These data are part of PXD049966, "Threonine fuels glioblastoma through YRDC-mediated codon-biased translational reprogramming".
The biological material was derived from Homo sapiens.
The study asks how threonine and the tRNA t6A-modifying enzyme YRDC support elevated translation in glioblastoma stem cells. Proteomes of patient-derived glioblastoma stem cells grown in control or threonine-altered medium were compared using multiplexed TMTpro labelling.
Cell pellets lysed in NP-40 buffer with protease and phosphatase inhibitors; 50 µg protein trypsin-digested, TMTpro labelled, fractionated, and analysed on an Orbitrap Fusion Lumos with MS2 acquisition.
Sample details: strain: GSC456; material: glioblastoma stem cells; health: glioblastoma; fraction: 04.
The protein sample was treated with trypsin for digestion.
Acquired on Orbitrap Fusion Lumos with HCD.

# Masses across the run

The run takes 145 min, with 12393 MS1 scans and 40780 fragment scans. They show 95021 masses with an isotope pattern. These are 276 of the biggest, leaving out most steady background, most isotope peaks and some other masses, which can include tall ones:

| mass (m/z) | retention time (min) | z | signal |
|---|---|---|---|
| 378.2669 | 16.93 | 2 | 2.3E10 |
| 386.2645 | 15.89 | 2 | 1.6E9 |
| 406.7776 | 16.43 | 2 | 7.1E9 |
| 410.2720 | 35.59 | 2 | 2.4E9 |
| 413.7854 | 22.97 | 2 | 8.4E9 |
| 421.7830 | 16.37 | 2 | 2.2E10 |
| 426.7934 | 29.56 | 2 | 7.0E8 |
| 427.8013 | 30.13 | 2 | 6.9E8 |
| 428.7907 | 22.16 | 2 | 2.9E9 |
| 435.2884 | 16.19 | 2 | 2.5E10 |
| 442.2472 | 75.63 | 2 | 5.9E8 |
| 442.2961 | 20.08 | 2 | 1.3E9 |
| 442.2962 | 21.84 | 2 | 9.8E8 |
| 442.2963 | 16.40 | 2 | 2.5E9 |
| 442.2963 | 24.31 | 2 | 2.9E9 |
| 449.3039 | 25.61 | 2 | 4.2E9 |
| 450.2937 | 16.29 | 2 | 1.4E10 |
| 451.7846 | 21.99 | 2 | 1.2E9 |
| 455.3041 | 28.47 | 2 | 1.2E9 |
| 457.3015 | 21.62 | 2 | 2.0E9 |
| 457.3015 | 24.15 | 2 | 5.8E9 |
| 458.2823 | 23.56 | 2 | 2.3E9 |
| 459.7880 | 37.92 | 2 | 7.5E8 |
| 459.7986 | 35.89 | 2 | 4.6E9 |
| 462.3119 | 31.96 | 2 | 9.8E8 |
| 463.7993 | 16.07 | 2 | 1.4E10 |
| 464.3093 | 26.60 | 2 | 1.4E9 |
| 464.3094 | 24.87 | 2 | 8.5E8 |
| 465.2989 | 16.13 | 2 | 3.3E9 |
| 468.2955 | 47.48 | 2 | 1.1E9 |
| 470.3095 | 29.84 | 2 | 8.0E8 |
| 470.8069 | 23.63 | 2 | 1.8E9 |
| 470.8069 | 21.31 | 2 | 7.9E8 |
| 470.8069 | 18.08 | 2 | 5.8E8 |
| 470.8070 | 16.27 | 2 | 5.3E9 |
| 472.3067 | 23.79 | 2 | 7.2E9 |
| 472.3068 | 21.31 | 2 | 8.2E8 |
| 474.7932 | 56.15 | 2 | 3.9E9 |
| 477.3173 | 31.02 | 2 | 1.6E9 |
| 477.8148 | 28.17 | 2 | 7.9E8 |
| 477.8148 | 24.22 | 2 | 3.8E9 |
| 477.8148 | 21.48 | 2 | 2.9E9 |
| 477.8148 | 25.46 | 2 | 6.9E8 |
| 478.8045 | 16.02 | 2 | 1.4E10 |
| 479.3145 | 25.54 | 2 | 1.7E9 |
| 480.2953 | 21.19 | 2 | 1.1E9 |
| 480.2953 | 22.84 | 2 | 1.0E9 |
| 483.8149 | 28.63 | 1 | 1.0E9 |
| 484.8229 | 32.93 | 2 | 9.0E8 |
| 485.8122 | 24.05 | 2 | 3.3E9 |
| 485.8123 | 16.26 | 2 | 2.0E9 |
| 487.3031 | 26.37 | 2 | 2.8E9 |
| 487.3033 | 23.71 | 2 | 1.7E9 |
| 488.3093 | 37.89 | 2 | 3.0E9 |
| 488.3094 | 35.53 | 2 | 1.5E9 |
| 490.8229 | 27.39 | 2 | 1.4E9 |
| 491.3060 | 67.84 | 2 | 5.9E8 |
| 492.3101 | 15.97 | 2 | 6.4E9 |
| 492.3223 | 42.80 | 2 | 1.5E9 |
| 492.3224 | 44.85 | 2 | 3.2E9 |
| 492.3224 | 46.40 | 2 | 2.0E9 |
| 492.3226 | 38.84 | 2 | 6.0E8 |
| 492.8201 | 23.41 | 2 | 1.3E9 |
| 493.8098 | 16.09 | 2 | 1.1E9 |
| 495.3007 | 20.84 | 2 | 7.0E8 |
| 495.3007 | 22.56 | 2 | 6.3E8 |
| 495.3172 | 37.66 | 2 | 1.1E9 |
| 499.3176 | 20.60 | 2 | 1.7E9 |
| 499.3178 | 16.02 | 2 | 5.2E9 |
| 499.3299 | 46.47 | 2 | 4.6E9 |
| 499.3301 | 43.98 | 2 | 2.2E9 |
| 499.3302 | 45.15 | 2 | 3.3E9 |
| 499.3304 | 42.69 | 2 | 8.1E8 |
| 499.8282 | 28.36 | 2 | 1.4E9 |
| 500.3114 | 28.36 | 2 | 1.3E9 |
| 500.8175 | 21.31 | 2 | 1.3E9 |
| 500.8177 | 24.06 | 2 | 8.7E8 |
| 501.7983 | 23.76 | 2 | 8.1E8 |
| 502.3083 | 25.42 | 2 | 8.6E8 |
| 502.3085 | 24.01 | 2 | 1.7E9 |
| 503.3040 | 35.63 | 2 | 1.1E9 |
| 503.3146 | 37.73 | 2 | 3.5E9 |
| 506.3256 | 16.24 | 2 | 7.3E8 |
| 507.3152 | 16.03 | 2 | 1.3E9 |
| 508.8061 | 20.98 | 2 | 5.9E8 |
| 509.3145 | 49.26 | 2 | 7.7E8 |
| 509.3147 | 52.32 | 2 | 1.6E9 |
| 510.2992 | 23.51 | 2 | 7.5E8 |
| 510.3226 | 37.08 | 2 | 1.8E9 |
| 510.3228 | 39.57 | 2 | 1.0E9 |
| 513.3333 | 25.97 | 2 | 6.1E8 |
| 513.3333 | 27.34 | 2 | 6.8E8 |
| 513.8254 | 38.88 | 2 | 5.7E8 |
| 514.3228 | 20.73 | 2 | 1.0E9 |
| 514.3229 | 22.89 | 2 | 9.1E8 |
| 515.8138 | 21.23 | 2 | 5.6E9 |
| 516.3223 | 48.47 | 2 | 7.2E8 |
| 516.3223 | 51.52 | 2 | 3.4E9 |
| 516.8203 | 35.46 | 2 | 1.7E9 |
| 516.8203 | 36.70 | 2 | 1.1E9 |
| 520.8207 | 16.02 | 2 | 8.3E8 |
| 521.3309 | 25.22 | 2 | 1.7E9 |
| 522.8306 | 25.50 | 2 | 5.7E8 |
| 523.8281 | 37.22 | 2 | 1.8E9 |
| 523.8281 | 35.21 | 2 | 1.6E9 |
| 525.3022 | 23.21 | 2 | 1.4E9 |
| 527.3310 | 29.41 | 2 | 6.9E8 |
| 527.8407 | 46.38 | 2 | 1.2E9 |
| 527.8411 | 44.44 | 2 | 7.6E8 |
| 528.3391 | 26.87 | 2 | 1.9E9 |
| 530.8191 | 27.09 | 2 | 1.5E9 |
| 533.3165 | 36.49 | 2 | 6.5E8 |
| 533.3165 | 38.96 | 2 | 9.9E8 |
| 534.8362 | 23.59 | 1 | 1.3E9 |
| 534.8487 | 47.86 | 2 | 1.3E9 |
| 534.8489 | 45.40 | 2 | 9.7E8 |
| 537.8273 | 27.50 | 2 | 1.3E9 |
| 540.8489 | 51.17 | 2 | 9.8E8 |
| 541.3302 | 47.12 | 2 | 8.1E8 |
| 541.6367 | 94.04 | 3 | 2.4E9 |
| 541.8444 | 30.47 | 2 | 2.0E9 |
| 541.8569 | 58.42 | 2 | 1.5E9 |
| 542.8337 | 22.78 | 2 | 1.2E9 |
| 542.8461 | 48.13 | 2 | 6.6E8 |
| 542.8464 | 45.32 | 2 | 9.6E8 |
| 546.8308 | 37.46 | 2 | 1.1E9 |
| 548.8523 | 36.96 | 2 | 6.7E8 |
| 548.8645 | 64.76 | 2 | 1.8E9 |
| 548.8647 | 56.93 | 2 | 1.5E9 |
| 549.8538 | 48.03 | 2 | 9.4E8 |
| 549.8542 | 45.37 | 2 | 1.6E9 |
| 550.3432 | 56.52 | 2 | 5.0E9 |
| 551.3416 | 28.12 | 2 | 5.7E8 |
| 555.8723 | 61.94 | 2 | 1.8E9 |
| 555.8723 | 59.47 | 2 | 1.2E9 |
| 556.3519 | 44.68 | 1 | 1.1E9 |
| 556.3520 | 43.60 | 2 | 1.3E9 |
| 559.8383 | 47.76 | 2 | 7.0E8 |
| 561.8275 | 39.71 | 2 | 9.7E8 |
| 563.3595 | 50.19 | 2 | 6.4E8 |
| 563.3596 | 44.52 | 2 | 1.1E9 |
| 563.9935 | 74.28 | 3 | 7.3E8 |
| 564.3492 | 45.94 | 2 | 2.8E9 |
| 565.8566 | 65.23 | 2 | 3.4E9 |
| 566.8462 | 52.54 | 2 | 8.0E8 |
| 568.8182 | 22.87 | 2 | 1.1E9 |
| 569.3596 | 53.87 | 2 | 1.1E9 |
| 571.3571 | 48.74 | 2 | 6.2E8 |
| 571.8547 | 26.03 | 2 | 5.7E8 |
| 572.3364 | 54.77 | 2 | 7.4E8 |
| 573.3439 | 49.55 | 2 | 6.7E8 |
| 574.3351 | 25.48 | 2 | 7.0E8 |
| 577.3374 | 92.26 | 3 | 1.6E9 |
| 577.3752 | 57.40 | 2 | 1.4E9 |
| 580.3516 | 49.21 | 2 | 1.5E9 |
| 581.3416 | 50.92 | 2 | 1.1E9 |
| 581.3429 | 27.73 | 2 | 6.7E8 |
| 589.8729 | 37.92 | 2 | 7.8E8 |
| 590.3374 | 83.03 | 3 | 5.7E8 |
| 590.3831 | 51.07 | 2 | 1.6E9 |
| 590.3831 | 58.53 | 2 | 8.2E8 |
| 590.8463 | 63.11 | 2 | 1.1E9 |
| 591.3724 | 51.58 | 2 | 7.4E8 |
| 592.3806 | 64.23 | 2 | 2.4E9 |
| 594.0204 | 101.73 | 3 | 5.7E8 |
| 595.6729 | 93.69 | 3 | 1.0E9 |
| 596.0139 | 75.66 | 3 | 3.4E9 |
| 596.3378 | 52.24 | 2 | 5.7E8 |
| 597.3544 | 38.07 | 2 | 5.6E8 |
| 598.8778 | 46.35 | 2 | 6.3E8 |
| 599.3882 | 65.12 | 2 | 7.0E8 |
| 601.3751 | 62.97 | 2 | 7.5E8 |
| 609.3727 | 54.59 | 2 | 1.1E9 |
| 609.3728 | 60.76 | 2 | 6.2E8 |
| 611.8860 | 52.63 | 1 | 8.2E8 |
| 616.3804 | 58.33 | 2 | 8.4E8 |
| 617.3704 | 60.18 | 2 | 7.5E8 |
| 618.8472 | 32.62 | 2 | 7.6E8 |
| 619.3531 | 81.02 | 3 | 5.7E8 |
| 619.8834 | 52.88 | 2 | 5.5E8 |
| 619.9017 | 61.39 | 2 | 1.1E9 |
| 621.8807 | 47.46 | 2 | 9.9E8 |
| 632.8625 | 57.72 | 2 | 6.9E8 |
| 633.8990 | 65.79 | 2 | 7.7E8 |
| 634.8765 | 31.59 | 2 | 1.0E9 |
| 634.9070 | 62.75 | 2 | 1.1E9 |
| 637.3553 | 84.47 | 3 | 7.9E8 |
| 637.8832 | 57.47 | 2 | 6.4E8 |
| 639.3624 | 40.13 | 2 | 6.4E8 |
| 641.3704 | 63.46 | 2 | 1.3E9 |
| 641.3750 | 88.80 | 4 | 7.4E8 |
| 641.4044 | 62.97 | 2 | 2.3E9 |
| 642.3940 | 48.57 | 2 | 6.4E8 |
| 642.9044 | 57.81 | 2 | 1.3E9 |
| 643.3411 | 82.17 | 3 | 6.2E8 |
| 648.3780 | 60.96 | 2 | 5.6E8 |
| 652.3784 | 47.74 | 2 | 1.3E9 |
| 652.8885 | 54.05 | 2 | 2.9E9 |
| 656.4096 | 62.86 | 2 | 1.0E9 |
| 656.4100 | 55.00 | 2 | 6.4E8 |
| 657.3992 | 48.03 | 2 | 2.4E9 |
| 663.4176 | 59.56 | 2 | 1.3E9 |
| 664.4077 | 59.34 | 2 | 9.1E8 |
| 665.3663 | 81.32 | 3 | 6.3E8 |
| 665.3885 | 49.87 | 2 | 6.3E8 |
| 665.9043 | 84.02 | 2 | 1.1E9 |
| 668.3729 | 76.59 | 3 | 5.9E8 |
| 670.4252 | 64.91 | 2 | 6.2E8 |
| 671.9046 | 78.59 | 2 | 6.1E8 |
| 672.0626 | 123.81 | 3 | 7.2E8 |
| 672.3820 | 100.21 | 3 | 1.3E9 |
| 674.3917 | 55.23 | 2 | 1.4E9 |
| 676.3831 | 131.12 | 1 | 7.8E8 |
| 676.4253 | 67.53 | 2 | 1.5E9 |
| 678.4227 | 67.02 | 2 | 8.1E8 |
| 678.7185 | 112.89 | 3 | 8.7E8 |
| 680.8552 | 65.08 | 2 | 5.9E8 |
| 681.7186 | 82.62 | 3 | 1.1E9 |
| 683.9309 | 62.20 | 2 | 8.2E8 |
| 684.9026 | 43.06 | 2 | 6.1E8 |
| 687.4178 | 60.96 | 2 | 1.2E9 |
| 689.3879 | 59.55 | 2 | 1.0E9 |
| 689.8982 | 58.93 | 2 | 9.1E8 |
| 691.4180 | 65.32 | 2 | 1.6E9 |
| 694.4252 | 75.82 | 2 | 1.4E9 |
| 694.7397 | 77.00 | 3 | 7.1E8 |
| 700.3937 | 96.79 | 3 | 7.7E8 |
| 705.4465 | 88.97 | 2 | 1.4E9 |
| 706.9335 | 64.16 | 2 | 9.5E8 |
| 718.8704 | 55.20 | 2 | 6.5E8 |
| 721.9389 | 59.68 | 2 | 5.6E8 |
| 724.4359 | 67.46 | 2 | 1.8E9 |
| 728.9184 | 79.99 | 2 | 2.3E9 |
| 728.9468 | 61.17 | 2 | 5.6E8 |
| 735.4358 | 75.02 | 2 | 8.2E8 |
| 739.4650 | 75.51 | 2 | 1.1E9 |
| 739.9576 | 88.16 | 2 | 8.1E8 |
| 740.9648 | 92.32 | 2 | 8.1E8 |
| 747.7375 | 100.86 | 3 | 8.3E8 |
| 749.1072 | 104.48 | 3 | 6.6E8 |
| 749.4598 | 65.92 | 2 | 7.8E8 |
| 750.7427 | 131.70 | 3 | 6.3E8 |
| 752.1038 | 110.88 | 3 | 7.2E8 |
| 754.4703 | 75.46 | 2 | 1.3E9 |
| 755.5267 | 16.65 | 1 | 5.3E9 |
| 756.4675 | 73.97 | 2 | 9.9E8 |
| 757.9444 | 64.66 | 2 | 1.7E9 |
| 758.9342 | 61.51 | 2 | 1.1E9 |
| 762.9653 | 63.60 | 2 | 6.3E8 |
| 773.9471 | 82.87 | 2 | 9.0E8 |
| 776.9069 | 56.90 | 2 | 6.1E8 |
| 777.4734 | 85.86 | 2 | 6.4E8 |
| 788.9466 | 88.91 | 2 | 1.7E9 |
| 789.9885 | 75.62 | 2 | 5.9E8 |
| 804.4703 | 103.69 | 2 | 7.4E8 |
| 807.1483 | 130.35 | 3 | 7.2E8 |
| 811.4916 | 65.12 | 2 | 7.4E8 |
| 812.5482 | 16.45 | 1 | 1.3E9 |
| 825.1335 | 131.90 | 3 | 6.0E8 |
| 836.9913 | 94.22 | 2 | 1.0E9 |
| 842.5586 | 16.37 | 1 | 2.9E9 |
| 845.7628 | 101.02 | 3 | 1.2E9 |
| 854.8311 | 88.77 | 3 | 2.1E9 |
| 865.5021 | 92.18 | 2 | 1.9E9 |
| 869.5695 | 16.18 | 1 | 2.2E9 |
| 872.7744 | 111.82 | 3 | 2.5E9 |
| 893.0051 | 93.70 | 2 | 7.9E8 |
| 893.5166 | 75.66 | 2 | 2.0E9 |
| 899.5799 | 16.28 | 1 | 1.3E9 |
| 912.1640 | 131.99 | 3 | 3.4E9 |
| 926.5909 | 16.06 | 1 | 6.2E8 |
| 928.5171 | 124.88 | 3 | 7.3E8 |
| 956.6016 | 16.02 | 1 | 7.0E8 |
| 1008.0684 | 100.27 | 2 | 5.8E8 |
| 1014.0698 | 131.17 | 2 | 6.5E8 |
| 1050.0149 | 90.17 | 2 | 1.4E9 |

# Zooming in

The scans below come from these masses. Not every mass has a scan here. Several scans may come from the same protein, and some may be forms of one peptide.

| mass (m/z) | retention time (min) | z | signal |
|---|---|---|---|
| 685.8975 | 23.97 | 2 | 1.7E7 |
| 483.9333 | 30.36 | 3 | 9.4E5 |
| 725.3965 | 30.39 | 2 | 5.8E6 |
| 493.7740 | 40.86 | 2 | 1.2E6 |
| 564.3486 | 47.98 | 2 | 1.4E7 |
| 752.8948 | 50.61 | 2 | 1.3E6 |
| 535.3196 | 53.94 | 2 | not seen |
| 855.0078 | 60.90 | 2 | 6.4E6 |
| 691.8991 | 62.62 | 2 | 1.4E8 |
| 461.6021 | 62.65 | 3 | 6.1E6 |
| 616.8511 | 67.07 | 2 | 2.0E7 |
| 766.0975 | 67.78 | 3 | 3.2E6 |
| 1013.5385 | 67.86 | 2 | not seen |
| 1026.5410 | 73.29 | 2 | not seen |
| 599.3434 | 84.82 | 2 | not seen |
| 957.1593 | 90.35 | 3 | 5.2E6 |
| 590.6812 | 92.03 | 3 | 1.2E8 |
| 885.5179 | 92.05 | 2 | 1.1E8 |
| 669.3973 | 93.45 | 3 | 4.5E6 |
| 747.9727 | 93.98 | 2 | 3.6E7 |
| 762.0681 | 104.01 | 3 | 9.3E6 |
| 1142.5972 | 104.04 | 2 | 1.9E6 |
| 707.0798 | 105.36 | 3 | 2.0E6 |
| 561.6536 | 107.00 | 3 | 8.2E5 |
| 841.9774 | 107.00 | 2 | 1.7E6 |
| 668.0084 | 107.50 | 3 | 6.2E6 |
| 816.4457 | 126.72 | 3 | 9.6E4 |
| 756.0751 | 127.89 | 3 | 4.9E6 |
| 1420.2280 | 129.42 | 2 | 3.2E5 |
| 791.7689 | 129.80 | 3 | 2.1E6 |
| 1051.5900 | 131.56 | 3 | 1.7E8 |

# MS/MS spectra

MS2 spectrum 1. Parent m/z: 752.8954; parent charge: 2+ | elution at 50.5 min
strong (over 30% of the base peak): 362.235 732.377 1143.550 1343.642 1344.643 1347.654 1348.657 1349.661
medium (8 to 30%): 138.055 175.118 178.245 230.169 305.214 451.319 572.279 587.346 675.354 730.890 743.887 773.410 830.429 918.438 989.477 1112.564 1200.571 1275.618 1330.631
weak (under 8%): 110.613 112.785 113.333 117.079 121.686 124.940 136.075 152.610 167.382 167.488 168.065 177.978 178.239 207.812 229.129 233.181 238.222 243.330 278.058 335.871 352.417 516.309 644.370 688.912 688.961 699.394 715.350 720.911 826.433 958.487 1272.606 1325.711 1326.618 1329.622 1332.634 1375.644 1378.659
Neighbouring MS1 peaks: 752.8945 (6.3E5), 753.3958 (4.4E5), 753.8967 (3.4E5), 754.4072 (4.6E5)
Putative IDs:
1) [TMTpro]-GPGAGEGPGGAFAR | confident
Explained peaks:
* 732.377 = y8
* 1143.550 = y13
* 362.235 = b1
* 918.438 = y10
* 773.410 = b6
* 175.118 = y1
* 587.346 = b4
* 743.887 = parent-18^2
* 1112.564 = b11
* 830.429 = b7
* 305.214 = cleaved tag
* 675.354 = y7
* 989.477 = y11
* 572.279 = y13^2
* 644.370 = b5
* 516.309 = b3
* 715.350 = y8-17
* 229.129 = y2-17

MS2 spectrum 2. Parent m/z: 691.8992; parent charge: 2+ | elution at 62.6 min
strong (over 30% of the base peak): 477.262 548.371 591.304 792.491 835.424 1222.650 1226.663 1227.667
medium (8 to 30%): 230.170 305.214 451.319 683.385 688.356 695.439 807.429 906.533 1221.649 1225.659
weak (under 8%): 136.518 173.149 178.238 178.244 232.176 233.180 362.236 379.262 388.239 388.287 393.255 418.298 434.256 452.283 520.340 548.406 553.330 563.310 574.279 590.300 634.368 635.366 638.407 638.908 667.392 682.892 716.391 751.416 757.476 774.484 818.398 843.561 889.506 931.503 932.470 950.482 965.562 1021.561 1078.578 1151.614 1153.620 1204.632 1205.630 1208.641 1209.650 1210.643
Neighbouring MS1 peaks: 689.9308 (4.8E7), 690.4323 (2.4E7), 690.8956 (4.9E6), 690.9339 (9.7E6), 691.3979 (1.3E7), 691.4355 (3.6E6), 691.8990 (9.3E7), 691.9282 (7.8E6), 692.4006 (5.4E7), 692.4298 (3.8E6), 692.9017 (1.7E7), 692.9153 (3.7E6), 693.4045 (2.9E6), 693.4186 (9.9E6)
Putative IDs:
1) [TMTpro]-GDNPFPK[TMTpro] | confident
Explained peaks:
* 548.371 = y2
* 835.424 = b5
* 477.262 = b2
* 792.491 = y4
* 591.304 = b3
* 807.429 = a5
* 906.533 = y5
* 683.385 = parent-17^2
* 451.319 = y1
* 305.214 = cleaved tag
* 695.439 = y3
* 688.356 = b4
* 362.236 = b1
* 682.892 = parent-18^2
* 563.310 = a3
* 889.506 = y5-17
* 1021.561 = y6
* 574.279 = b3-17
* 774.484 = y4-18
* 932.470 = b6
* 388.239 = y4-17^2
* 818.398 = b5-17

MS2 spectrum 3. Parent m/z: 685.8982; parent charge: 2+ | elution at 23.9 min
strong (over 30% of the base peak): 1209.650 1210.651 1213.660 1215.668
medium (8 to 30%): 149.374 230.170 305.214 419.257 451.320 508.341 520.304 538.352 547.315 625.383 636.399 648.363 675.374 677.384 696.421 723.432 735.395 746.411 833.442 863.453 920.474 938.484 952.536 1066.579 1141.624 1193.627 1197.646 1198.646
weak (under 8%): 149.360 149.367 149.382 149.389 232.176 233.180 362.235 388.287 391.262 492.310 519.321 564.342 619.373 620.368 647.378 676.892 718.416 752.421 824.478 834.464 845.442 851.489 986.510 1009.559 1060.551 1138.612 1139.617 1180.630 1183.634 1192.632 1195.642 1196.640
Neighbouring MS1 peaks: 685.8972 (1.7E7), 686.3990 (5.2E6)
Putative IDs:
1) [TMTpro]-GGQQASSK[TMTpro] | confident
Explained peaks:
* 419.257 = b2
* 451.320 = y1
* 677.384 = parent-17^2
* 952.536 = y6
* 305.214 = cleaved tag
* 675.374 = b4
* 746.411 = b5
* 920.474 = b7
* 625.383 = y3
* 696.421 = y4
* 538.352 = y2
* 547.315 = b3
* 833.442 = b6
* 676.892 = parent-18^2
* 362.235 = b1
* 824.478 = y5
* 1009.559 = y7
* 519.321 = a3
* 647.378 = a4
* 718.416 = a5
* 391.262 = a2
Probably mixed in: [TMTpro]-NTQSQGK[TMTpro] (2+), giving y2 508.341, b2 520.304, y3 636.399, b3 648.363, y4 723.432, b4 735.395, y5 851.489, b5 863.453

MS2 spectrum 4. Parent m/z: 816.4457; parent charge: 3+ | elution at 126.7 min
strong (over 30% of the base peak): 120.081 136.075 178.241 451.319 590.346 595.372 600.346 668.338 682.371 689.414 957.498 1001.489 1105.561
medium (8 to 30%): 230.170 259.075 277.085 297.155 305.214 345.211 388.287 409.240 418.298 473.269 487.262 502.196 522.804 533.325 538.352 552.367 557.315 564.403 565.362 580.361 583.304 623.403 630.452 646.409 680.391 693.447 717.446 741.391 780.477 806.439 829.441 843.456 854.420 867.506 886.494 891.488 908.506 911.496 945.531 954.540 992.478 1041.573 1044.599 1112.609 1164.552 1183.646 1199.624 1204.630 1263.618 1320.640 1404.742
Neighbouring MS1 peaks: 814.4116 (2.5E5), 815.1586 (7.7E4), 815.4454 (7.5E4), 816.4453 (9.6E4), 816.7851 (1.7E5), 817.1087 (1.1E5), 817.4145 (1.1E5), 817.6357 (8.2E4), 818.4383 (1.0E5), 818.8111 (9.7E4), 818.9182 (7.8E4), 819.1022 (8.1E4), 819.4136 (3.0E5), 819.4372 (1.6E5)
Putative IDs: none found

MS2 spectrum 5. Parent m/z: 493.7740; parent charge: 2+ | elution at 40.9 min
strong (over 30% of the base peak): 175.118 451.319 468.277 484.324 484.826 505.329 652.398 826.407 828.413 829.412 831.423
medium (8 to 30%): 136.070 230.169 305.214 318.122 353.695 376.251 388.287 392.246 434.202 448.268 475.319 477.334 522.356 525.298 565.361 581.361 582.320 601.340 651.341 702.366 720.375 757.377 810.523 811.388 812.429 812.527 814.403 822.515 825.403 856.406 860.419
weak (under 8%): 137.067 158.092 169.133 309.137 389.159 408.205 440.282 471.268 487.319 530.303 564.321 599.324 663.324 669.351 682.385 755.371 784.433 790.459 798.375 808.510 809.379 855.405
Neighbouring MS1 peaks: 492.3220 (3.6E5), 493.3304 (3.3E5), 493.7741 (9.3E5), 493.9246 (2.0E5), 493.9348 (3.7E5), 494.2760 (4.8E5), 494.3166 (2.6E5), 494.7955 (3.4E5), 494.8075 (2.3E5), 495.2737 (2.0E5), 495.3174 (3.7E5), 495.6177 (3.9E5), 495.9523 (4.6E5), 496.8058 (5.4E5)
Putative IDs: not identified

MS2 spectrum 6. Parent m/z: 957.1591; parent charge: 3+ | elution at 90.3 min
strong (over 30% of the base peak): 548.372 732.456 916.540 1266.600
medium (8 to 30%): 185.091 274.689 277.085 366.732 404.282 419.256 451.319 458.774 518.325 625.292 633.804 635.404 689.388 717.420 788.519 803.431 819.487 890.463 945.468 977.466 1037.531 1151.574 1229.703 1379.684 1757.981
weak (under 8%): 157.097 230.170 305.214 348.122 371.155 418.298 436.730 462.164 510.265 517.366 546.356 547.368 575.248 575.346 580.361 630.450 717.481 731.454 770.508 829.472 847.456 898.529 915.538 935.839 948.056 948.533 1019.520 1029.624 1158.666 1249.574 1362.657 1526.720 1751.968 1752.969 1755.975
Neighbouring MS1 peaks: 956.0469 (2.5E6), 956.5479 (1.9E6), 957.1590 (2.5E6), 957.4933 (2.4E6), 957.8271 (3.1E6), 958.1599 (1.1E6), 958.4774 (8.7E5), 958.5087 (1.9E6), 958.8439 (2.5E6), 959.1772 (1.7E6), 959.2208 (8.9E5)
Putative IDs:
1) [TMTpro]-NVGNNSFNDIM[Oxidation]EANLPSPSPK[TMTpro] | confident
Explained peaks:
* 916.540 = y6
* 548.372 = y2
* 732.456 = y4
* 1266.600 = b9
* 1379.684 = b10
* 451.319 = y1
* 366.732 = y4^2
* 803.431 = b5
* 1037.531 = b7
* 1151.574 = b8
* 274.689 = y2^2
* 890.463 = b6
* 819.487 = y5
* 518.325 = b2
* 277.085 = internal M[Oxidation]E
* 419.256 = b1
* 458.774 = y6^2
* 635.404 = y3
* 689.388 = b4
* 185.091 = internal PS
* 305.214 = cleaved tag
* 462.164 = internal M[Oxidation]EAN
* 157.097 = internal VG
* 348.122 = internal M[Oxidation]EA
* 1249.574 = b9-17
* 898.529 = y6-18
* 1029.624 = y7
* 575.346 = b3
* 1362.657 = b10-17
* 1526.720 = b11
* 1019.520 = b7-18

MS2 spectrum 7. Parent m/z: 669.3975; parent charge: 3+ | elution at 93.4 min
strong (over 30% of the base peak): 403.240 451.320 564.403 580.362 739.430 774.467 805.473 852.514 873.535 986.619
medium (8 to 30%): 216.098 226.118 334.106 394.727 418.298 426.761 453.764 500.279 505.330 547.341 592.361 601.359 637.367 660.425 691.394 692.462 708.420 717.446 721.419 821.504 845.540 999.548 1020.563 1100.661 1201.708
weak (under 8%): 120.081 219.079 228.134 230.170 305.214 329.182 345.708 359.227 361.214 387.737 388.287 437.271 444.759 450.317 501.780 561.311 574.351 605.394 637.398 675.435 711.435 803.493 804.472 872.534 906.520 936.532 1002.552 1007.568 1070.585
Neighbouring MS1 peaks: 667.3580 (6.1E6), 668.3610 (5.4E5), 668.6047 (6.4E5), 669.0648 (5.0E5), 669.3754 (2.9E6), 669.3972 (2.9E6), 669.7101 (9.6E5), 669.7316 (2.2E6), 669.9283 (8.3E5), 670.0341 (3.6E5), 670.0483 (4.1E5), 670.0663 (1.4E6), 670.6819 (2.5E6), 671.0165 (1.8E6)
Putative IDs:
1) [TMTpro]-LELGGVINTPQEK[TMTpro] | confident
Explained peaks:
* 451.320 = y1
* 873.535 = b6
* 805.473 = y4
* 774.467 = b5
* 403.240 = y4^2
* 986.619 = b7
* 580.362 = y2
* 708.420 = y3
* 1100.661 = b8
* 845.540 = a6
* 547.341 = b2
* 216.098 = internal NT
* 660.425 = b3
* 418.298 = b1
* 717.446 = b4
* 721.419 = y11-18^2
* 226.118 = internal PQ
* 453.764 = y5^2
* 394.727 = y4-17^2
* 1201.708 = b9
* 1020.563 = y6
* 691.394 = y3-17
* 906.520 = y5
* 305.214 = cleaved tag
* 444.759 = y5-18^2
* 501.780 = y6-18^2
* 228.134 = internal IN
* 1002.552 = y6-18
* 329.182 = internal INT
* 345.708 = y3-18^2

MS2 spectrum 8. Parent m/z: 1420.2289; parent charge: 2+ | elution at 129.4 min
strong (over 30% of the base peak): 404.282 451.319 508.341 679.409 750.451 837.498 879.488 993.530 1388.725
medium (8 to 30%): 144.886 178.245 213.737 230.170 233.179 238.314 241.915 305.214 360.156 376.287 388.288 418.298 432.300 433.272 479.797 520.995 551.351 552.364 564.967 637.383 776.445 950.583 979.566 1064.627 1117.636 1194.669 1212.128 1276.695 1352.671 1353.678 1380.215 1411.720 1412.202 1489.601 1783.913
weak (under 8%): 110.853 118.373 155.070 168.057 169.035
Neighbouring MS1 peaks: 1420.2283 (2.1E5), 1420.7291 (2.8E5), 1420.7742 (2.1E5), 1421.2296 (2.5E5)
Putative IDs:
1) [TMTpro]-VFQAENPFDFM[Oxidation]ENISLEGK[TMTpro] | confident
Explained peaks:
* 993.530 = b6
* 404.282 = b1
* 837.498 = y5
* 679.409 = b3
* 879.488 = b5
* 508.341 = y2
* 750.451 = b4
* 451.319 = y1
* 637.383 = y3
* 305.214 = cleaved tag
* 1353.678 = b9+i
* 376.287 = a1
* 551.351 = b2
* 1352.671 = b9
* 1411.720 = parent-17^2
* 950.583 = y6
* 1064.627 = y7
* 360.156 = internal PFD

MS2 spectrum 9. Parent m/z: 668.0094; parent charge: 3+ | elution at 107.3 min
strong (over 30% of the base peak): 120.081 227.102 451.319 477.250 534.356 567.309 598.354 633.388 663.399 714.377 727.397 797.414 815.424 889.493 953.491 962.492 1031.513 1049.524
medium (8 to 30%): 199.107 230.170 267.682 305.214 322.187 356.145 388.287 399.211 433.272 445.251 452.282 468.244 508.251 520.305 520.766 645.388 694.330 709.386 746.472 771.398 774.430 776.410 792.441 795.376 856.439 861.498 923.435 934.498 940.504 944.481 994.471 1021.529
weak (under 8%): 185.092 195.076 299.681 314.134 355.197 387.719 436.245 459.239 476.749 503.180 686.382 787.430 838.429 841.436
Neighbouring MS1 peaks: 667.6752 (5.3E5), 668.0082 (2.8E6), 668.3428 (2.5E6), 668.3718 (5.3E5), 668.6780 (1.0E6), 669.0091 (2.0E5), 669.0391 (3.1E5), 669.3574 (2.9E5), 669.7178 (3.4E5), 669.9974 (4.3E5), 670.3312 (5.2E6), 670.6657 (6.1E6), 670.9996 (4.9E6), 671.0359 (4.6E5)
Putative IDs:
1) [TMTpro]-FDFTFSPEEM[Oxidation]K[TMTpro] | confident
Explained peaks:
* 477.250 = y5^2
* 815.424 = b4
* 451.319 = y1
* 120.081 = F immonium
* 1049.524 = b6
* 797.414 = b4-18
* 567.309 = b2
* 714.377 = b3
* 962.492 = b5
* 953.491 = y5
* 227.102 = internal PE
* 889.493 = y5-64
* 1031.513 = b6-18
* 598.354 = y2
* 727.397 = y3
* 663.399 = y3-64
* 534.356 = y2-64
* 445.251 = y5-64^2
* 199.107 = internal PE-28
* 356.145 = internal PEE
* 856.439 = y4
* 934.498 = a5
* 452.282 = b1
* 305.214 = cleaved tag
* 792.441 = y4-64
* 944.481 = b5-18
* 1021.529 = a6
* 520.766 = y6^2
* 468.244 = y5-18^2
* 709.386 = y3-18
* 267.682 = y2-64^2
* 686.382 = a3
* 299.681 = y2^2
* 503.180 = internal PEEM[Oxidation]
* 185.092 = internal SP
* 838.429 = y4-18
* 355.197 = y3-18^2
* 314.134 = internal SPE
* 787.430 = a4

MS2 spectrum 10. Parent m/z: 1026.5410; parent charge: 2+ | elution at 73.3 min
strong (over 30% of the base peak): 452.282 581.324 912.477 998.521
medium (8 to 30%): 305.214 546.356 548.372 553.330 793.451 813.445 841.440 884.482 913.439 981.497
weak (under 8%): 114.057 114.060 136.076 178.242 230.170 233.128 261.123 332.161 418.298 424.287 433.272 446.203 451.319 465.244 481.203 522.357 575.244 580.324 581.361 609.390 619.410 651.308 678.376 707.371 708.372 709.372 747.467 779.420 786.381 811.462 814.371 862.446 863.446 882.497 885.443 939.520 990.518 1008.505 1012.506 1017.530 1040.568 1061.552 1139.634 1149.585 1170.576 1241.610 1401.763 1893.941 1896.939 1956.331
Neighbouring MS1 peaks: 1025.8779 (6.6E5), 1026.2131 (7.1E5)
Putative IDs:
1) [TMTpro]-C[Carbamidomethyl]ADYVVTGAW[Oxidation]SAK[TMTpro] | possible
Explained peaks:
* 793.451 = y4-18
* 913.439 = b5
* 305.214 = cleaved tag
* 651.308 = b3
* 451.319 = y1
* 1012.506 = b6
* 814.371 = b4
* 1040.568 = y7
* 1241.610 = b9
* 939.520 = y6
* 1139.634 = y8
* 465.244 = b1
* 1170.576 = b8
* 609.390 = y3
* 1401.763 = y10
* 1017.530 = parent-18^2
* 522.357 = y2
* 136.076 = Y immonium
* 811.462 = y4
* 885.443 = a5
* 786.381 = a4
* 882.497 = y5

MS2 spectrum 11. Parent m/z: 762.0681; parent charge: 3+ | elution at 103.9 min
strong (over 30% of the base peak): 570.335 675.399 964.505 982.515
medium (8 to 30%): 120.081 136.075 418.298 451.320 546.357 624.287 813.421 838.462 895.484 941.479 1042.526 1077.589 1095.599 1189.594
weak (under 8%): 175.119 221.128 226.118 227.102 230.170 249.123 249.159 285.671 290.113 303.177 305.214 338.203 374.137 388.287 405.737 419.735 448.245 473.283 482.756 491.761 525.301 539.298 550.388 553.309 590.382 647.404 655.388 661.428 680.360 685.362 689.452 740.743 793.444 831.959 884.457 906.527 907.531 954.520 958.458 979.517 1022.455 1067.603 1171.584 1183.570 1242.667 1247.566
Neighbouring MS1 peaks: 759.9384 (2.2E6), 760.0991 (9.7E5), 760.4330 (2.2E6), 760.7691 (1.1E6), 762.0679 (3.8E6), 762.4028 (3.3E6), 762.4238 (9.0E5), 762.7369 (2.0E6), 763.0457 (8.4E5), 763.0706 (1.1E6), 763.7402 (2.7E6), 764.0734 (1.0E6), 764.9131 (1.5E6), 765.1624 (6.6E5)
Putative IDs:
1) [TMTpro]-LQEYGSIFTGAQDPGLQR | confident
Explained peaks:
* 570.335 = y5
* 964.505 = b6-18
* 675.399 = b3
* 982.515 = b6
* 941.479 = y9
* 1042.526 = y10
* 1189.594 = y11
* 136.075 = Y immonium
* 1095.599 = b7
* 418.298 = b1
* 120.081 = F immonium
* 546.357 = b2
* 895.484 = b5
* 838.462 = b4
* 813.421 = y7
* 1077.589 = b7-18
* 685.362 = y6
* 884.457 = y8
* 175.119 = y1
* 954.520 = a6
* 553.309 = y5-17
* 305.214 = cleaved tag
* 1171.584 = y11-18
* 249.123 = internal FT
* 1067.603 = a7
* 303.177 = y2
* 1242.667 = b8
* 647.404 = a3
* 473.283 = y4
* 285.671 = y5^2
* 221.128 = internal FT-28

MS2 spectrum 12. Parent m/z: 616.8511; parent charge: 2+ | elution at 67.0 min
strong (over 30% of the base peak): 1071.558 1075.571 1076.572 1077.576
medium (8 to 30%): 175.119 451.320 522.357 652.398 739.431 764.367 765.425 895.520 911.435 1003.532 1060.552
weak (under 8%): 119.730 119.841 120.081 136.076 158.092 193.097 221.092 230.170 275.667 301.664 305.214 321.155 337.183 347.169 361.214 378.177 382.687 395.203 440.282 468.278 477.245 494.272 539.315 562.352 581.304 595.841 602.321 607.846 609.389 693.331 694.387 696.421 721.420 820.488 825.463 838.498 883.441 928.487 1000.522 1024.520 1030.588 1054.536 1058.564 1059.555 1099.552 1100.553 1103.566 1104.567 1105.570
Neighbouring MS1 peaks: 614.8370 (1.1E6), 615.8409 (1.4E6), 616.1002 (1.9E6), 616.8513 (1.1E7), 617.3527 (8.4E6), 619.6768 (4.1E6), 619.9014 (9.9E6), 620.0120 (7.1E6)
Putative IDs:
1) [TMTpro]-YALSVGYR | confident
Explained peaks:
* 895.520 = b6
* 175.119 = y1
* 739.431 = b4
* 652.398 = b3
* 765.425 = y7
* 468.278 = b1
* 539.315 = b2
* 378.177 = y3-17
* 136.076 = Y immonium
* 607.846 = parent-18^2
* 838.498 = b5
* 721.420 = b4-18
* 305.214 = cleaved tag
* 321.155 = y2-17
* 158.092 = y1-17
* 820.488 = b5-18
* 694.387 = y6
* 581.304 = y5
* 395.203 = y3
* 494.272 = y4
* 477.245 = y4-17
* 440.282 = a1

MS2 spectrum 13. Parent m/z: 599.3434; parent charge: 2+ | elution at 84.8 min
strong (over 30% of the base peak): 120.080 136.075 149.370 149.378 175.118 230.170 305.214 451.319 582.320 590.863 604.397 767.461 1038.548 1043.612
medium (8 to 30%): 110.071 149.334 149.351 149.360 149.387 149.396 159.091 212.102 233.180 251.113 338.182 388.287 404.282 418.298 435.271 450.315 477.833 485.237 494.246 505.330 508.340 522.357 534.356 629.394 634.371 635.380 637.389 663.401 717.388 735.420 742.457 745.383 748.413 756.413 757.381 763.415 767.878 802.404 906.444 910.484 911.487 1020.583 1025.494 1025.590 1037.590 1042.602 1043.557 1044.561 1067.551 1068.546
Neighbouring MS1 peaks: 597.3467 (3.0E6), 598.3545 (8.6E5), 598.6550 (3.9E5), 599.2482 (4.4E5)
Putative IDs:
1) [TMTpro]-TVEEFLR | probable
Explained peaks:
* 120.080 = F immonium
* 305.214 = cleaved tag
* 175.118 = y1
* 763.415 = b4
* 505.330 = b2
* 435.271 = y3
* 735.420 = a4
* 634.371 = b3
* 910.484 = b5

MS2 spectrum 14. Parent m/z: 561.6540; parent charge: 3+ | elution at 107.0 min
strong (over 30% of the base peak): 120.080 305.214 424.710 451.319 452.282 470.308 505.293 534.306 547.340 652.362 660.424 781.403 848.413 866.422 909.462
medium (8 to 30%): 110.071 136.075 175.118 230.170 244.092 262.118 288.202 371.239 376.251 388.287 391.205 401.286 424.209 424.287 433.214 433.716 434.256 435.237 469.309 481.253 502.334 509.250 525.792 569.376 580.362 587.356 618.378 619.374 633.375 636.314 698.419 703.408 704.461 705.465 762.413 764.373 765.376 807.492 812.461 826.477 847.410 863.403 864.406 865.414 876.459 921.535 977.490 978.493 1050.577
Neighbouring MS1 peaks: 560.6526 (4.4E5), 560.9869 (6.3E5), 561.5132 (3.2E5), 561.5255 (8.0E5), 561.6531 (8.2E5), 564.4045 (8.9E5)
Putative IDs:
1) [TMTpro]-ELLFNEVVIM[Oxidation]R | confident
Explained peaks:
* 660.424 = b3
* 120.080 = F immonium
* 547.340 = b2
* 534.306 = y4
* 305.214 = cleaved tag
* 470.308 = y4-64
* 807.492 = b4
* 434.256 = b1
* 569.376 = y5-64
* 633.375 = y5
* 435.237 = y3
* 175.118 = y1
* 812.461 = y7-64
* 876.459 = y7
* 371.239 = y3-64
* 1050.577 = b6
* 921.535 = b5
* 762.413 = y6
* 698.419 = y6-64

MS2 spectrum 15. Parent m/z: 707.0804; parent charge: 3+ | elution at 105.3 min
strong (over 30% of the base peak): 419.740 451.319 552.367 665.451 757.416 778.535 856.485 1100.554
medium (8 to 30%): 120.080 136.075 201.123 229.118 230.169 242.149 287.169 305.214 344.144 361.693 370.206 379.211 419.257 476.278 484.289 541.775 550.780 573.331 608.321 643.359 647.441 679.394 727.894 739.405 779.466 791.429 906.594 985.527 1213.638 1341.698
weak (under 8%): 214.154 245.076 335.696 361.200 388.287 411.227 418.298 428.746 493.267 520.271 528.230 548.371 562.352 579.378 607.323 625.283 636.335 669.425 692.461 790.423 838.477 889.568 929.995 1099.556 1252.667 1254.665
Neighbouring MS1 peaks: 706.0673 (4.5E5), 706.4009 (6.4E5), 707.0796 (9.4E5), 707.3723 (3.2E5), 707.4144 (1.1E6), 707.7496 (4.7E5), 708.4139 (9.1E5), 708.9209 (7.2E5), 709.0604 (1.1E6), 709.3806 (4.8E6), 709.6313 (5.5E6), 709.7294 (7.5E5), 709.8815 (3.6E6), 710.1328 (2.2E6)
Putative IDs:
1) [TMTpro]-NGPPSVEDLQILTK[TMTpro] | confident
Explained peaks:
* 552.367 = y2
* 665.451 = y3
* 451.319 = y1
* 1100.554 = b8
* 778.535 = y4
* 856.485 = b6
* 757.416 = b5
* 476.278 = b2
* 1213.638 = b9
* 739.405 = b5-18
* 985.527 = b7
* 419.257 = b1
* 1341.698 = b10
* 242.149 = internal LQ
* 647.441 = y3-18
* 906.594 = y5
* 573.331 = b3
* 305.214 = cleaved tag
* 344.144 = internal VED
* 229.118 = internal VE
* 201.123 = internal VE-28
* 838.477 = b6-18
* 245.076 = internal ED
* 625.283 = internal PPSVED
* 528.230 = internal PSVED
* 889.568 = y5-17
* 214.154 = internal LQ-28

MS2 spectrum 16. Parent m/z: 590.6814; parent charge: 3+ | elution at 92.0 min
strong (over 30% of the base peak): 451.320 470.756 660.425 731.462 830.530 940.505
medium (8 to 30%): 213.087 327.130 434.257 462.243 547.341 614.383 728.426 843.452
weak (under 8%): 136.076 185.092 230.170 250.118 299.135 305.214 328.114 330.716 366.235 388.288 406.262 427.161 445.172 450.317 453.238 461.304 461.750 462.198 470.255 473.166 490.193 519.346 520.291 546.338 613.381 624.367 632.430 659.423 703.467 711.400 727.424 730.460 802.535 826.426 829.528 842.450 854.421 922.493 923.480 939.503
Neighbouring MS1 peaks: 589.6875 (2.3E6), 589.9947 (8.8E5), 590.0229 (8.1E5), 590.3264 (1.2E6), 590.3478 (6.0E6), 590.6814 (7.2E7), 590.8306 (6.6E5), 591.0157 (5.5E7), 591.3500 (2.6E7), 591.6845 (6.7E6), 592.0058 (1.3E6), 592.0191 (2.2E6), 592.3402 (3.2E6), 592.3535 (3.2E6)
Putative IDs:
1) [TMTpro]-ELLAVPDNYK[TMTpro] | confident
Explained peaks:
* 731.462 = b4
* 660.425 = b3
* 830.530 = b5
* 451.320 = y1
* 940.505 = y5
* 470.756 = y5^2
* 547.341 = b2
* 728.426 = y3
* 843.452 = y4
* 614.383 = y2
* 327.130 = internal PDN
* 213.087 = internal PD
* 434.257 = b1
* 462.243 = y5-17^2
* 923.480 = y5-17
* 802.535 = a5
* 826.426 = y4-17
* 185.092 = internal PD-28
* 703.467 = a4
* 305.214 = cleaved tag
* 490.193 = internal PDNY
* 711.400 = y3-17
* 632.430 = a3
* 136.076 = Y immonium
* 922.493 = y5-18
* 519.346 = a2
* 461.750 = y5-18^2
* 520.291 = y6^2
* 406.262 = a1

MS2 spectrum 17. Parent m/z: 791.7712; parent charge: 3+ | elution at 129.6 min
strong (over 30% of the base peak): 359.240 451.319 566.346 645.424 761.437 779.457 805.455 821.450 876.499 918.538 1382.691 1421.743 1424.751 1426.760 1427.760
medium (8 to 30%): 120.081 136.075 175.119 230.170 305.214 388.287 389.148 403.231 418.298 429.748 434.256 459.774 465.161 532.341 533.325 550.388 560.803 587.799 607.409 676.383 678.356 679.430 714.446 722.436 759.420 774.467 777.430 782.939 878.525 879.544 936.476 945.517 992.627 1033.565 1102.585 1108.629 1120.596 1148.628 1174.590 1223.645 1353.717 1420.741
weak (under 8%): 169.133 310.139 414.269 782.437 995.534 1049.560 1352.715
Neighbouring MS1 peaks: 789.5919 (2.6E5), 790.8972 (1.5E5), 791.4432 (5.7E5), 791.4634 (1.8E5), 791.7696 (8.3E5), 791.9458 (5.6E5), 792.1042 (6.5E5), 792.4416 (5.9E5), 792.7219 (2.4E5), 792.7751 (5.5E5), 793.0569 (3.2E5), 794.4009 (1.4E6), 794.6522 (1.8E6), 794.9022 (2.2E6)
Putative IDs:
1) [TMTpro]-GGILC[Carbamidomethyl]IDSFDIVGDGVK[TMTpro] | confident
Explained peaks:
* 451.319 = y1
* 779.457 = y5
* 645.424 = b4
* 805.455 = b5
* 1382.691 = b10
* 918.538 = b6
* 878.525 = y6
* 607.409 = y3
* 120.081 = F immonium
* 532.341 = b3
* 1033.565 = b7
* 305.214 = cleaved tag
* 722.436 = y4
* 1102.585 = b8-18
* 550.388 = y2
* 465.161 = internal DSFD
* 389.148 = internal C[Carbamidomethyl]ID
* 1120.596 = b8

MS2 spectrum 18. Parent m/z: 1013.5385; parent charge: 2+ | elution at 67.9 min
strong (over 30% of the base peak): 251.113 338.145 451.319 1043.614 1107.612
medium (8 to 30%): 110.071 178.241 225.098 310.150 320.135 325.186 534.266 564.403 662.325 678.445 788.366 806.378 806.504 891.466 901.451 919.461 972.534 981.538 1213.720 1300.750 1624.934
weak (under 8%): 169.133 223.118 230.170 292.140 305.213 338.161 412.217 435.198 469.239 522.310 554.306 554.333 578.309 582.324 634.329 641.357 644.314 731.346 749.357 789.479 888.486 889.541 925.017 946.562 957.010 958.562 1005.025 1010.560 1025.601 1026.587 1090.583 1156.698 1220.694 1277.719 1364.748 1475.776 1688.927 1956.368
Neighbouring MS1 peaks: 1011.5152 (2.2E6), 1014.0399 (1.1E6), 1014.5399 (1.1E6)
Putative IDs:
1) [Acetyl]-AHSPVQSGLPGM[Oxidation]QNLK[TMTpro] | confident
Explained peaks:
* 1043.614 = y7-64
* 1107.612 = y7
* 338.145 = b3
* 251.113 = b2
* 451.319 = y1
* 919.461 = b9
* 310.150 = a3
* 534.266 = b5
* 806.378 = b8
* 981.538 = parent-64^2
* 678.445 = y3
* 110.071 = H immonium
* 891.466 = a9
* 1300.750 = y10-64
* 1624.934 = y13-64
* 564.403 = y2
* 788.366 = b8-18
* 901.451 = b9-18
* 320.135 = b3-18
* 806.504 = y4
* 1213.720 = y9-64
* 662.325 = b6
* 325.186 = internal PVQ
* 225.098 = internal HS
* 1277.719 = y9
* 1364.748 = y10
* 946.562 = y6-64
* 1688.927 = y13
* 731.346 = b7-18
* 582.324 = internal PVQSGL
* 1156.698 = y8-64
* 925.017 = y15-64^2
* 223.118 = a2
* 644.314 = b6-18
* 435.198 = b4
* 1475.776 = y11-17
* 957.010 = y15^2
* 1010.560 = y6
* 1005.025 = parent-17^2
* 469.239 = internal PVQSG
* 412.217 = internal SPVQ
* 889.541 = y5-64
* 789.479 = y4-17
* 749.357 = b7
* 1090.583 = y7-17
* 888.486 = y14^2
* 1220.694 = y8
* 305.213 = cleaved tag
* 634.329 = a6

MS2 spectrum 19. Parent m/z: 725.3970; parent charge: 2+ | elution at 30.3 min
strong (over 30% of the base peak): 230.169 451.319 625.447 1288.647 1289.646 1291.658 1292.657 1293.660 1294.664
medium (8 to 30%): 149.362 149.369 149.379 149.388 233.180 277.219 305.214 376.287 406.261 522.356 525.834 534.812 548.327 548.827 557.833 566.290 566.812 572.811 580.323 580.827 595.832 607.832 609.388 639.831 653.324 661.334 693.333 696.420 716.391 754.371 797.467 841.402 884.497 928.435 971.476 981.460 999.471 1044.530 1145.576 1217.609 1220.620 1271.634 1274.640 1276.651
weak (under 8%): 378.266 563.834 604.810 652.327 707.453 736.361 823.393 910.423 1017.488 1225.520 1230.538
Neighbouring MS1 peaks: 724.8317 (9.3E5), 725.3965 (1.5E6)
Putative IDs:
1) [TMTpro]-TC[Carbamidomethyl]STSSAK[TMTpro] | confident
Explained peaks:
* 451.319 = y1
* 1044.530 = y7
* 406.261 = b1
* 999.471 = b7
* 696.420 = y4
* 609.388 = y3
* 754.371 = b4
* 928.435 = b6
* 305.214 = cleaved tag
* 522.356 = y2
* 841.402 = b5
* 716.391 = parent-18^2
* 797.467 = y5
* 653.324 = b3
* 981.460 = b7-18
* 884.497 = y6
* 566.290 = b2
* 971.476 = a7
* 910.423 = b6-18
* 823.393 = b5-18
* 378.266 = a1
* 736.361 = b4-18

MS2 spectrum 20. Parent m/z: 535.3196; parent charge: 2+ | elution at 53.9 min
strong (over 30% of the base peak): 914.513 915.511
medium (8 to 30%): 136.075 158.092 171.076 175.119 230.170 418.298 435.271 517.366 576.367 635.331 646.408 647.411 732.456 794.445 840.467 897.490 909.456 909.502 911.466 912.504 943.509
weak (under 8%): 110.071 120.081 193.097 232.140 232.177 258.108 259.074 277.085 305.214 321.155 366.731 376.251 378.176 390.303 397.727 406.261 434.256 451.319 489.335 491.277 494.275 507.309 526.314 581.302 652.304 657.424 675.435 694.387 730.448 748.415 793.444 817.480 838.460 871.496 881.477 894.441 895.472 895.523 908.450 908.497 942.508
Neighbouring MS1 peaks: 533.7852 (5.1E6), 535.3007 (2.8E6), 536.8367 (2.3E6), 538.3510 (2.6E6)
Compared with scan 12, the neutral mass is about 163.06 Da lighter. Recurring here: that scan's y1, y4, y5 and y6. Moved by the same mass: that scan's b2 to 376.251 (b1 here), b3 to 489.335 (b2 here), b4 to 576.367 (b3 here), b5 to 675.435 (b4 here), b6 to 732.456 (b5 here).
Putative IDs:
1) [TMTpro]-ALSVGYR | confident
Explained peaks:
* 175.119 = y1
* 732.456 = b5
* 576.367 = b3
* 158.092 = y1-17
* 136.075 = Y immonium
* 675.435 = b4
* 526.314 = parent-18^2
* 305.214 = cleaved tag
* 378.176 = y3-17
* 376.251 = b1
* 494.275 = y4
* 489.335 = b2
* 694.387 = y6
* 321.155 = y2-17
* 581.302 = y5
* 657.424 = b4-18
* 895.523 = b6

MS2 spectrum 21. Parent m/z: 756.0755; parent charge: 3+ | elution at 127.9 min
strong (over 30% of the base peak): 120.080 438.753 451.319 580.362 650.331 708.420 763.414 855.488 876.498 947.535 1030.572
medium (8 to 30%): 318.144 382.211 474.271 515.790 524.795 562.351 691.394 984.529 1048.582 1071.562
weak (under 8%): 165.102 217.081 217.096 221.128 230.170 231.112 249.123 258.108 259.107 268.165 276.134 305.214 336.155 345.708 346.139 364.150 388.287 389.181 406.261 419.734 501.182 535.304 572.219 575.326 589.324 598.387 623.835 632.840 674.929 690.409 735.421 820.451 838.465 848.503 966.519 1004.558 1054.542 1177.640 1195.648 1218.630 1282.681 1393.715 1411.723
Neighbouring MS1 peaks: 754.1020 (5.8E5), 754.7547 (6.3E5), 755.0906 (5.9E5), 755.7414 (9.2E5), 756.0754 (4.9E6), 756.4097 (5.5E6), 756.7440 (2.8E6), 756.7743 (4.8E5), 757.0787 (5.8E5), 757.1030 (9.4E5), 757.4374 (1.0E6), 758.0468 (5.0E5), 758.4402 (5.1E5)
Putative IDs:
1) [TMTpro]-TEDLLATFSEFQEK[TMTpro] | confident
Explained peaks:
* 763.414 = b4
* 451.319 = y1
* 580.362 = y2
* 876.498 = b5
* 947.535 = b6
* 650.331 = b3
* 708.420 = y3
* 120.080 = F immonium
* 855.488 = y4
* 1030.572 = b7-18
* 691.394 = y3-17
* 1048.582 = b7
* 1071.562 = y6
* 318.144 = internal TFS-18
* 984.529 = y5
* 562.351 = y2-18
* 276.134 = internal FQ
* 249.123 = internal TF
* 345.708 = y3-18^2
* 690.409 = y3-18
* 221.128 = internal TF-28
* 1177.640 = b8-18
* 305.214 = cleaved tag
* 346.139 = internal FSE-18
* 1411.723 = b10
* 1218.630 = y7
* 217.081 = internal SE
* 1393.715 = b10-18
* 419.734 = y4-17^2
* 364.150 = internal FSE
* 1054.542 = y6-17
* 231.112 = internal TF-18
* 848.503 = a5
* 258.108 = internal QE
* 535.304 = b2
* 1282.681 = b9
* 336.155 = internal TFS
* 966.519 = y5-18
* 1195.648 = b8
* 406.261 = b1
* 838.465 = y4-17
* 735.421 = a4

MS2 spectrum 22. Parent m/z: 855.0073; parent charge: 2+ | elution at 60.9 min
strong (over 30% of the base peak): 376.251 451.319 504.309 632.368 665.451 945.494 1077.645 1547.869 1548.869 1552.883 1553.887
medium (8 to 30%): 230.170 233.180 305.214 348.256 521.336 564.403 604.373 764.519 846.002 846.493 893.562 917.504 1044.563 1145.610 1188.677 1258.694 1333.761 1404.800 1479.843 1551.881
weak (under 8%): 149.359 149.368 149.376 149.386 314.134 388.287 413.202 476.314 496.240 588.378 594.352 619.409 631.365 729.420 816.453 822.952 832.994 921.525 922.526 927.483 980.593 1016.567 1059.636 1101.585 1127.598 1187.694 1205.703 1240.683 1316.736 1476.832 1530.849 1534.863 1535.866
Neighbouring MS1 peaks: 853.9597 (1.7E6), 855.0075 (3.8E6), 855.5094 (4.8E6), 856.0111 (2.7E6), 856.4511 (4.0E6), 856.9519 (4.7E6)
Putative IDs:
1) [TMTpro]-AQQPSEVTLK[TMTpro] | confident
Explained peaks:
* 1077.645 = y7
* 632.368 = b3
* 451.319 = y1
* 504.309 = b2
* 376.251 = b1
* 665.451 = y3
* 945.494 = b6
* 1044.563 = b7
* 604.373 = a3
* 564.403 = y2
* 305.214 = cleaved tag
* 1145.610 = b8
* 764.519 = y4
* 1258.694 = b9
* 846.493 = parent-17^2
* 348.256 = a1
* 846.002 = parent-18^2
* 1188.677 = y8-17
* 1333.761 = y9
* 917.504 = a6
* 893.562 = y5
* 1316.736 = y9-17
* 980.593 = y6
* 1205.703 = y8
* 1240.683 = b9-18
* 816.453 = b5
* 1059.636 = y7-18
* 476.314 = a2
* 1187.694 = y8-18
* 1016.567 = a7
* 729.420 = b4
* 413.202 = internal PSEV
* 1127.598 = b8-18
* 594.352 = y8-18^2
* 927.483 = b6-18
* 314.134 = internal PSE

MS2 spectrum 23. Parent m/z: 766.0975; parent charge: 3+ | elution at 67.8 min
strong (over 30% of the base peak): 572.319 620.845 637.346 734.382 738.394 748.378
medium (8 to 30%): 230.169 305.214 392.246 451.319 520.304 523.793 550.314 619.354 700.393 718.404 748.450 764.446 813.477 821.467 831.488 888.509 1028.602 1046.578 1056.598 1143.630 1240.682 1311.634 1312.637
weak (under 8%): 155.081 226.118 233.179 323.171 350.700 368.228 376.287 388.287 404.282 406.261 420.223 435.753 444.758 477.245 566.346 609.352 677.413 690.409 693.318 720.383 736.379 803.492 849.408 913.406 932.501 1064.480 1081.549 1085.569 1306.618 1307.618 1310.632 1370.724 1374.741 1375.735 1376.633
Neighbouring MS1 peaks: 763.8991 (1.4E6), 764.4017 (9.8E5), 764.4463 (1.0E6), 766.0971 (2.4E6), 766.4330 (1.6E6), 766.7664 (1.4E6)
Putative IDs:
1) [TMTpro]-TNPTIGPAPPPQGPTDK[TMTpro] | confident
Explained peaks:
* 620.845 = y9^2
* 572.319 = y8^2
* 1056.598 = b8
* 831.488 = b5
* 451.319 = y1
* 1046.578 = y7
* 520.304 = b2
* 888.509 = b6
* 821.467 = y5
* 718.404 = b4
* 1143.630 = y8
* 523.793 = y7^2
* 764.446 = y4
* 1240.682 = y9
* 1028.602 = a8
* 700.393 = b4-18
* 305.214 = cleaved tag
* 813.477 = b5-18
* 226.118 = internal PQ
* 803.492 = a5
* 406.261 = b1
* 690.409 = a4
* 566.346 = y2
* 155.081 = internal GP
* 420.223 = internal PPPQ
* 932.501 = y6-17
* 323.171 = internal PPQ
* 477.245 = internal PPPQG

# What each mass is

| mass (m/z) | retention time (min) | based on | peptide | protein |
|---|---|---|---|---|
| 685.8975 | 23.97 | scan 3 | [TMTpro]-GGQQASSK[TMTpro] | GATAD2A |
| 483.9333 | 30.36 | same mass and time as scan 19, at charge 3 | [TMTpro]-TC[Carbamidomethyl]STSSAK[TMTpro] | ASAP1 |
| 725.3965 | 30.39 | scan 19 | [TMTpro]-TC[Carbamidomethyl]STSSAK[TMTpro] | ASAP1 |
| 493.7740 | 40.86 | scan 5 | no label | - |
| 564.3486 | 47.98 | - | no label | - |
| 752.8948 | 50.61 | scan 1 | [TMTpro]-GPGAGEGPGGAFAR | WASH2P (or a close relative) |
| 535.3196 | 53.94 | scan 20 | [TMTpro]-ALSVGYR | AKR1A1 |
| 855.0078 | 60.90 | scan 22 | [TMTpro]-AQQPSEVTLK[TMTpro] | ASAP1 |
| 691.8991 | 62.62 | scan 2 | [TMTpro]-GDNPFPK[TMTpro] | AKR1A1 |
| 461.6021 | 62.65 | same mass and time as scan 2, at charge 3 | [TMTpro]-GDNPFPK[TMTpro] | AKR1A1 |
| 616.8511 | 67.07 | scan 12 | [TMTpro]-YALSVGYR | AKR1A1 |
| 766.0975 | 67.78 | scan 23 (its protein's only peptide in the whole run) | [TMTpro]-TNPTIGPAPPPQGPTDK[TMTpro] | SRGAP1 (rests on one peptide) |
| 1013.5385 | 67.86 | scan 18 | [Acetyl]-AHSPVQSGLPGM[Oxidation]QNLK[TMTpro] | STK24 |
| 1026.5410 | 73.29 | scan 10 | [TMTpro]-C[Carbamidomethyl]ADYVVTGAW[Oxidation]SAK[TMTpro] (only a guess) | PSAT1, if the peptide is right |
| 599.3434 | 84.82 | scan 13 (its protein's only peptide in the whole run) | [TMTpro]-TVEEFLR | OASL (rests on one peptide) |
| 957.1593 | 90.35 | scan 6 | [TMTpro]-NVGNNSFNDIM[Oxidation]EANLPSPSPK[TMTpro] | ASAP1 |
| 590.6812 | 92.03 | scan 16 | [TMTpro]-ELLAVPDNYK[TMTpro] | PSAT1 |
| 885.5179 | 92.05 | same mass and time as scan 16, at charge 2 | [TMTpro]-ELLAVPDNYK[TMTpro] | PSAT1 |
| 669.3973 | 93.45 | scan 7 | [TMTpro]-LELGGVINTPQEK[TMTpro] | BBS7 |
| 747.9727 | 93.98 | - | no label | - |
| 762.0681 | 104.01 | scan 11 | [TMTpro]-LQEYGSIFTGAQDPGLQR | WASH2P (or a close relative) |
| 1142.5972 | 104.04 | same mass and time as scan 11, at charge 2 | [TMTpro]-LQEYGSIFTGAQDPGLQR | WASH2P (or a close relative) |
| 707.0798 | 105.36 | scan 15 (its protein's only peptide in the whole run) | [TMTpro]-NGPPSVEDLQILTK[TMTpro] | FEZ2 (rests on one peptide) |
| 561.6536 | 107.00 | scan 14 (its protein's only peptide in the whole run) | [TMTpro]-ELLFNEVVIM[Oxidation]R | PAK4 (or a close relative) (rests on one peptide) |
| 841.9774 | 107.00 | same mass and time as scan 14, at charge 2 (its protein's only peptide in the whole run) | [TMTpro]-ELLFNEVVIM[Oxidation]R | PAK4 (or a close relative) (rests on one peptide) |
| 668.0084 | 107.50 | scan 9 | [TMTpro]-FDFTFSPEEM[Oxidation]K[TMTpro] | AKR1A1 |
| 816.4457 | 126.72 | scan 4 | no label | - |
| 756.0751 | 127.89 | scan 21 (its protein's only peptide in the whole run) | [TMTpro]-TEDLLATFSEFQEK[TMTpro] | R3HCC1 (rests on one peptide) |
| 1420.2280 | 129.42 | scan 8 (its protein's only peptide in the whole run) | [TMTpro]-VFQAENPFDFM[Oxidation]ENISLEGK[TMTpro] | RRM2B (rests on one peptide) |
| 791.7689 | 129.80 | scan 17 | [TMTpro]-GGILC[Carbamidomethyl]IDSFDIVGDGVK[TMTpro] | BBS7 |
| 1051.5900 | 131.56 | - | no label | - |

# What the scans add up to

- Scans 1 and 11: 2 peptides of WAS protein family homolog 2 (WASH2P, Q6VEQ5). These scans cover residues 100-117 and 427-440 of its 465 residues. Each could also come from a close relative.
- Scans 2, 9, 12 and 20: 4 peptides of Aldo-keto reductase family 1 member A1 (AKR1A1, P14550). These scans cover residues 35-42, 121-127 and 277-287 of its 325 residues.
- Scans 6, 19 and 22: 3 peptides of Arf-GAP with SH3 domain, ANK repeat and PH domain-containing protein 1 (ASAP1, Q9ULH1). These scans cover residues 509-529, 556-563 and 1011-1020 of its 1129 residues.
- Scans 7 and 17: 2 peptides of BBSome complex member BBS7 (BBS7, Q8IWZ6). These scans cover residues 69-81 and 239-255 of its 715 residues.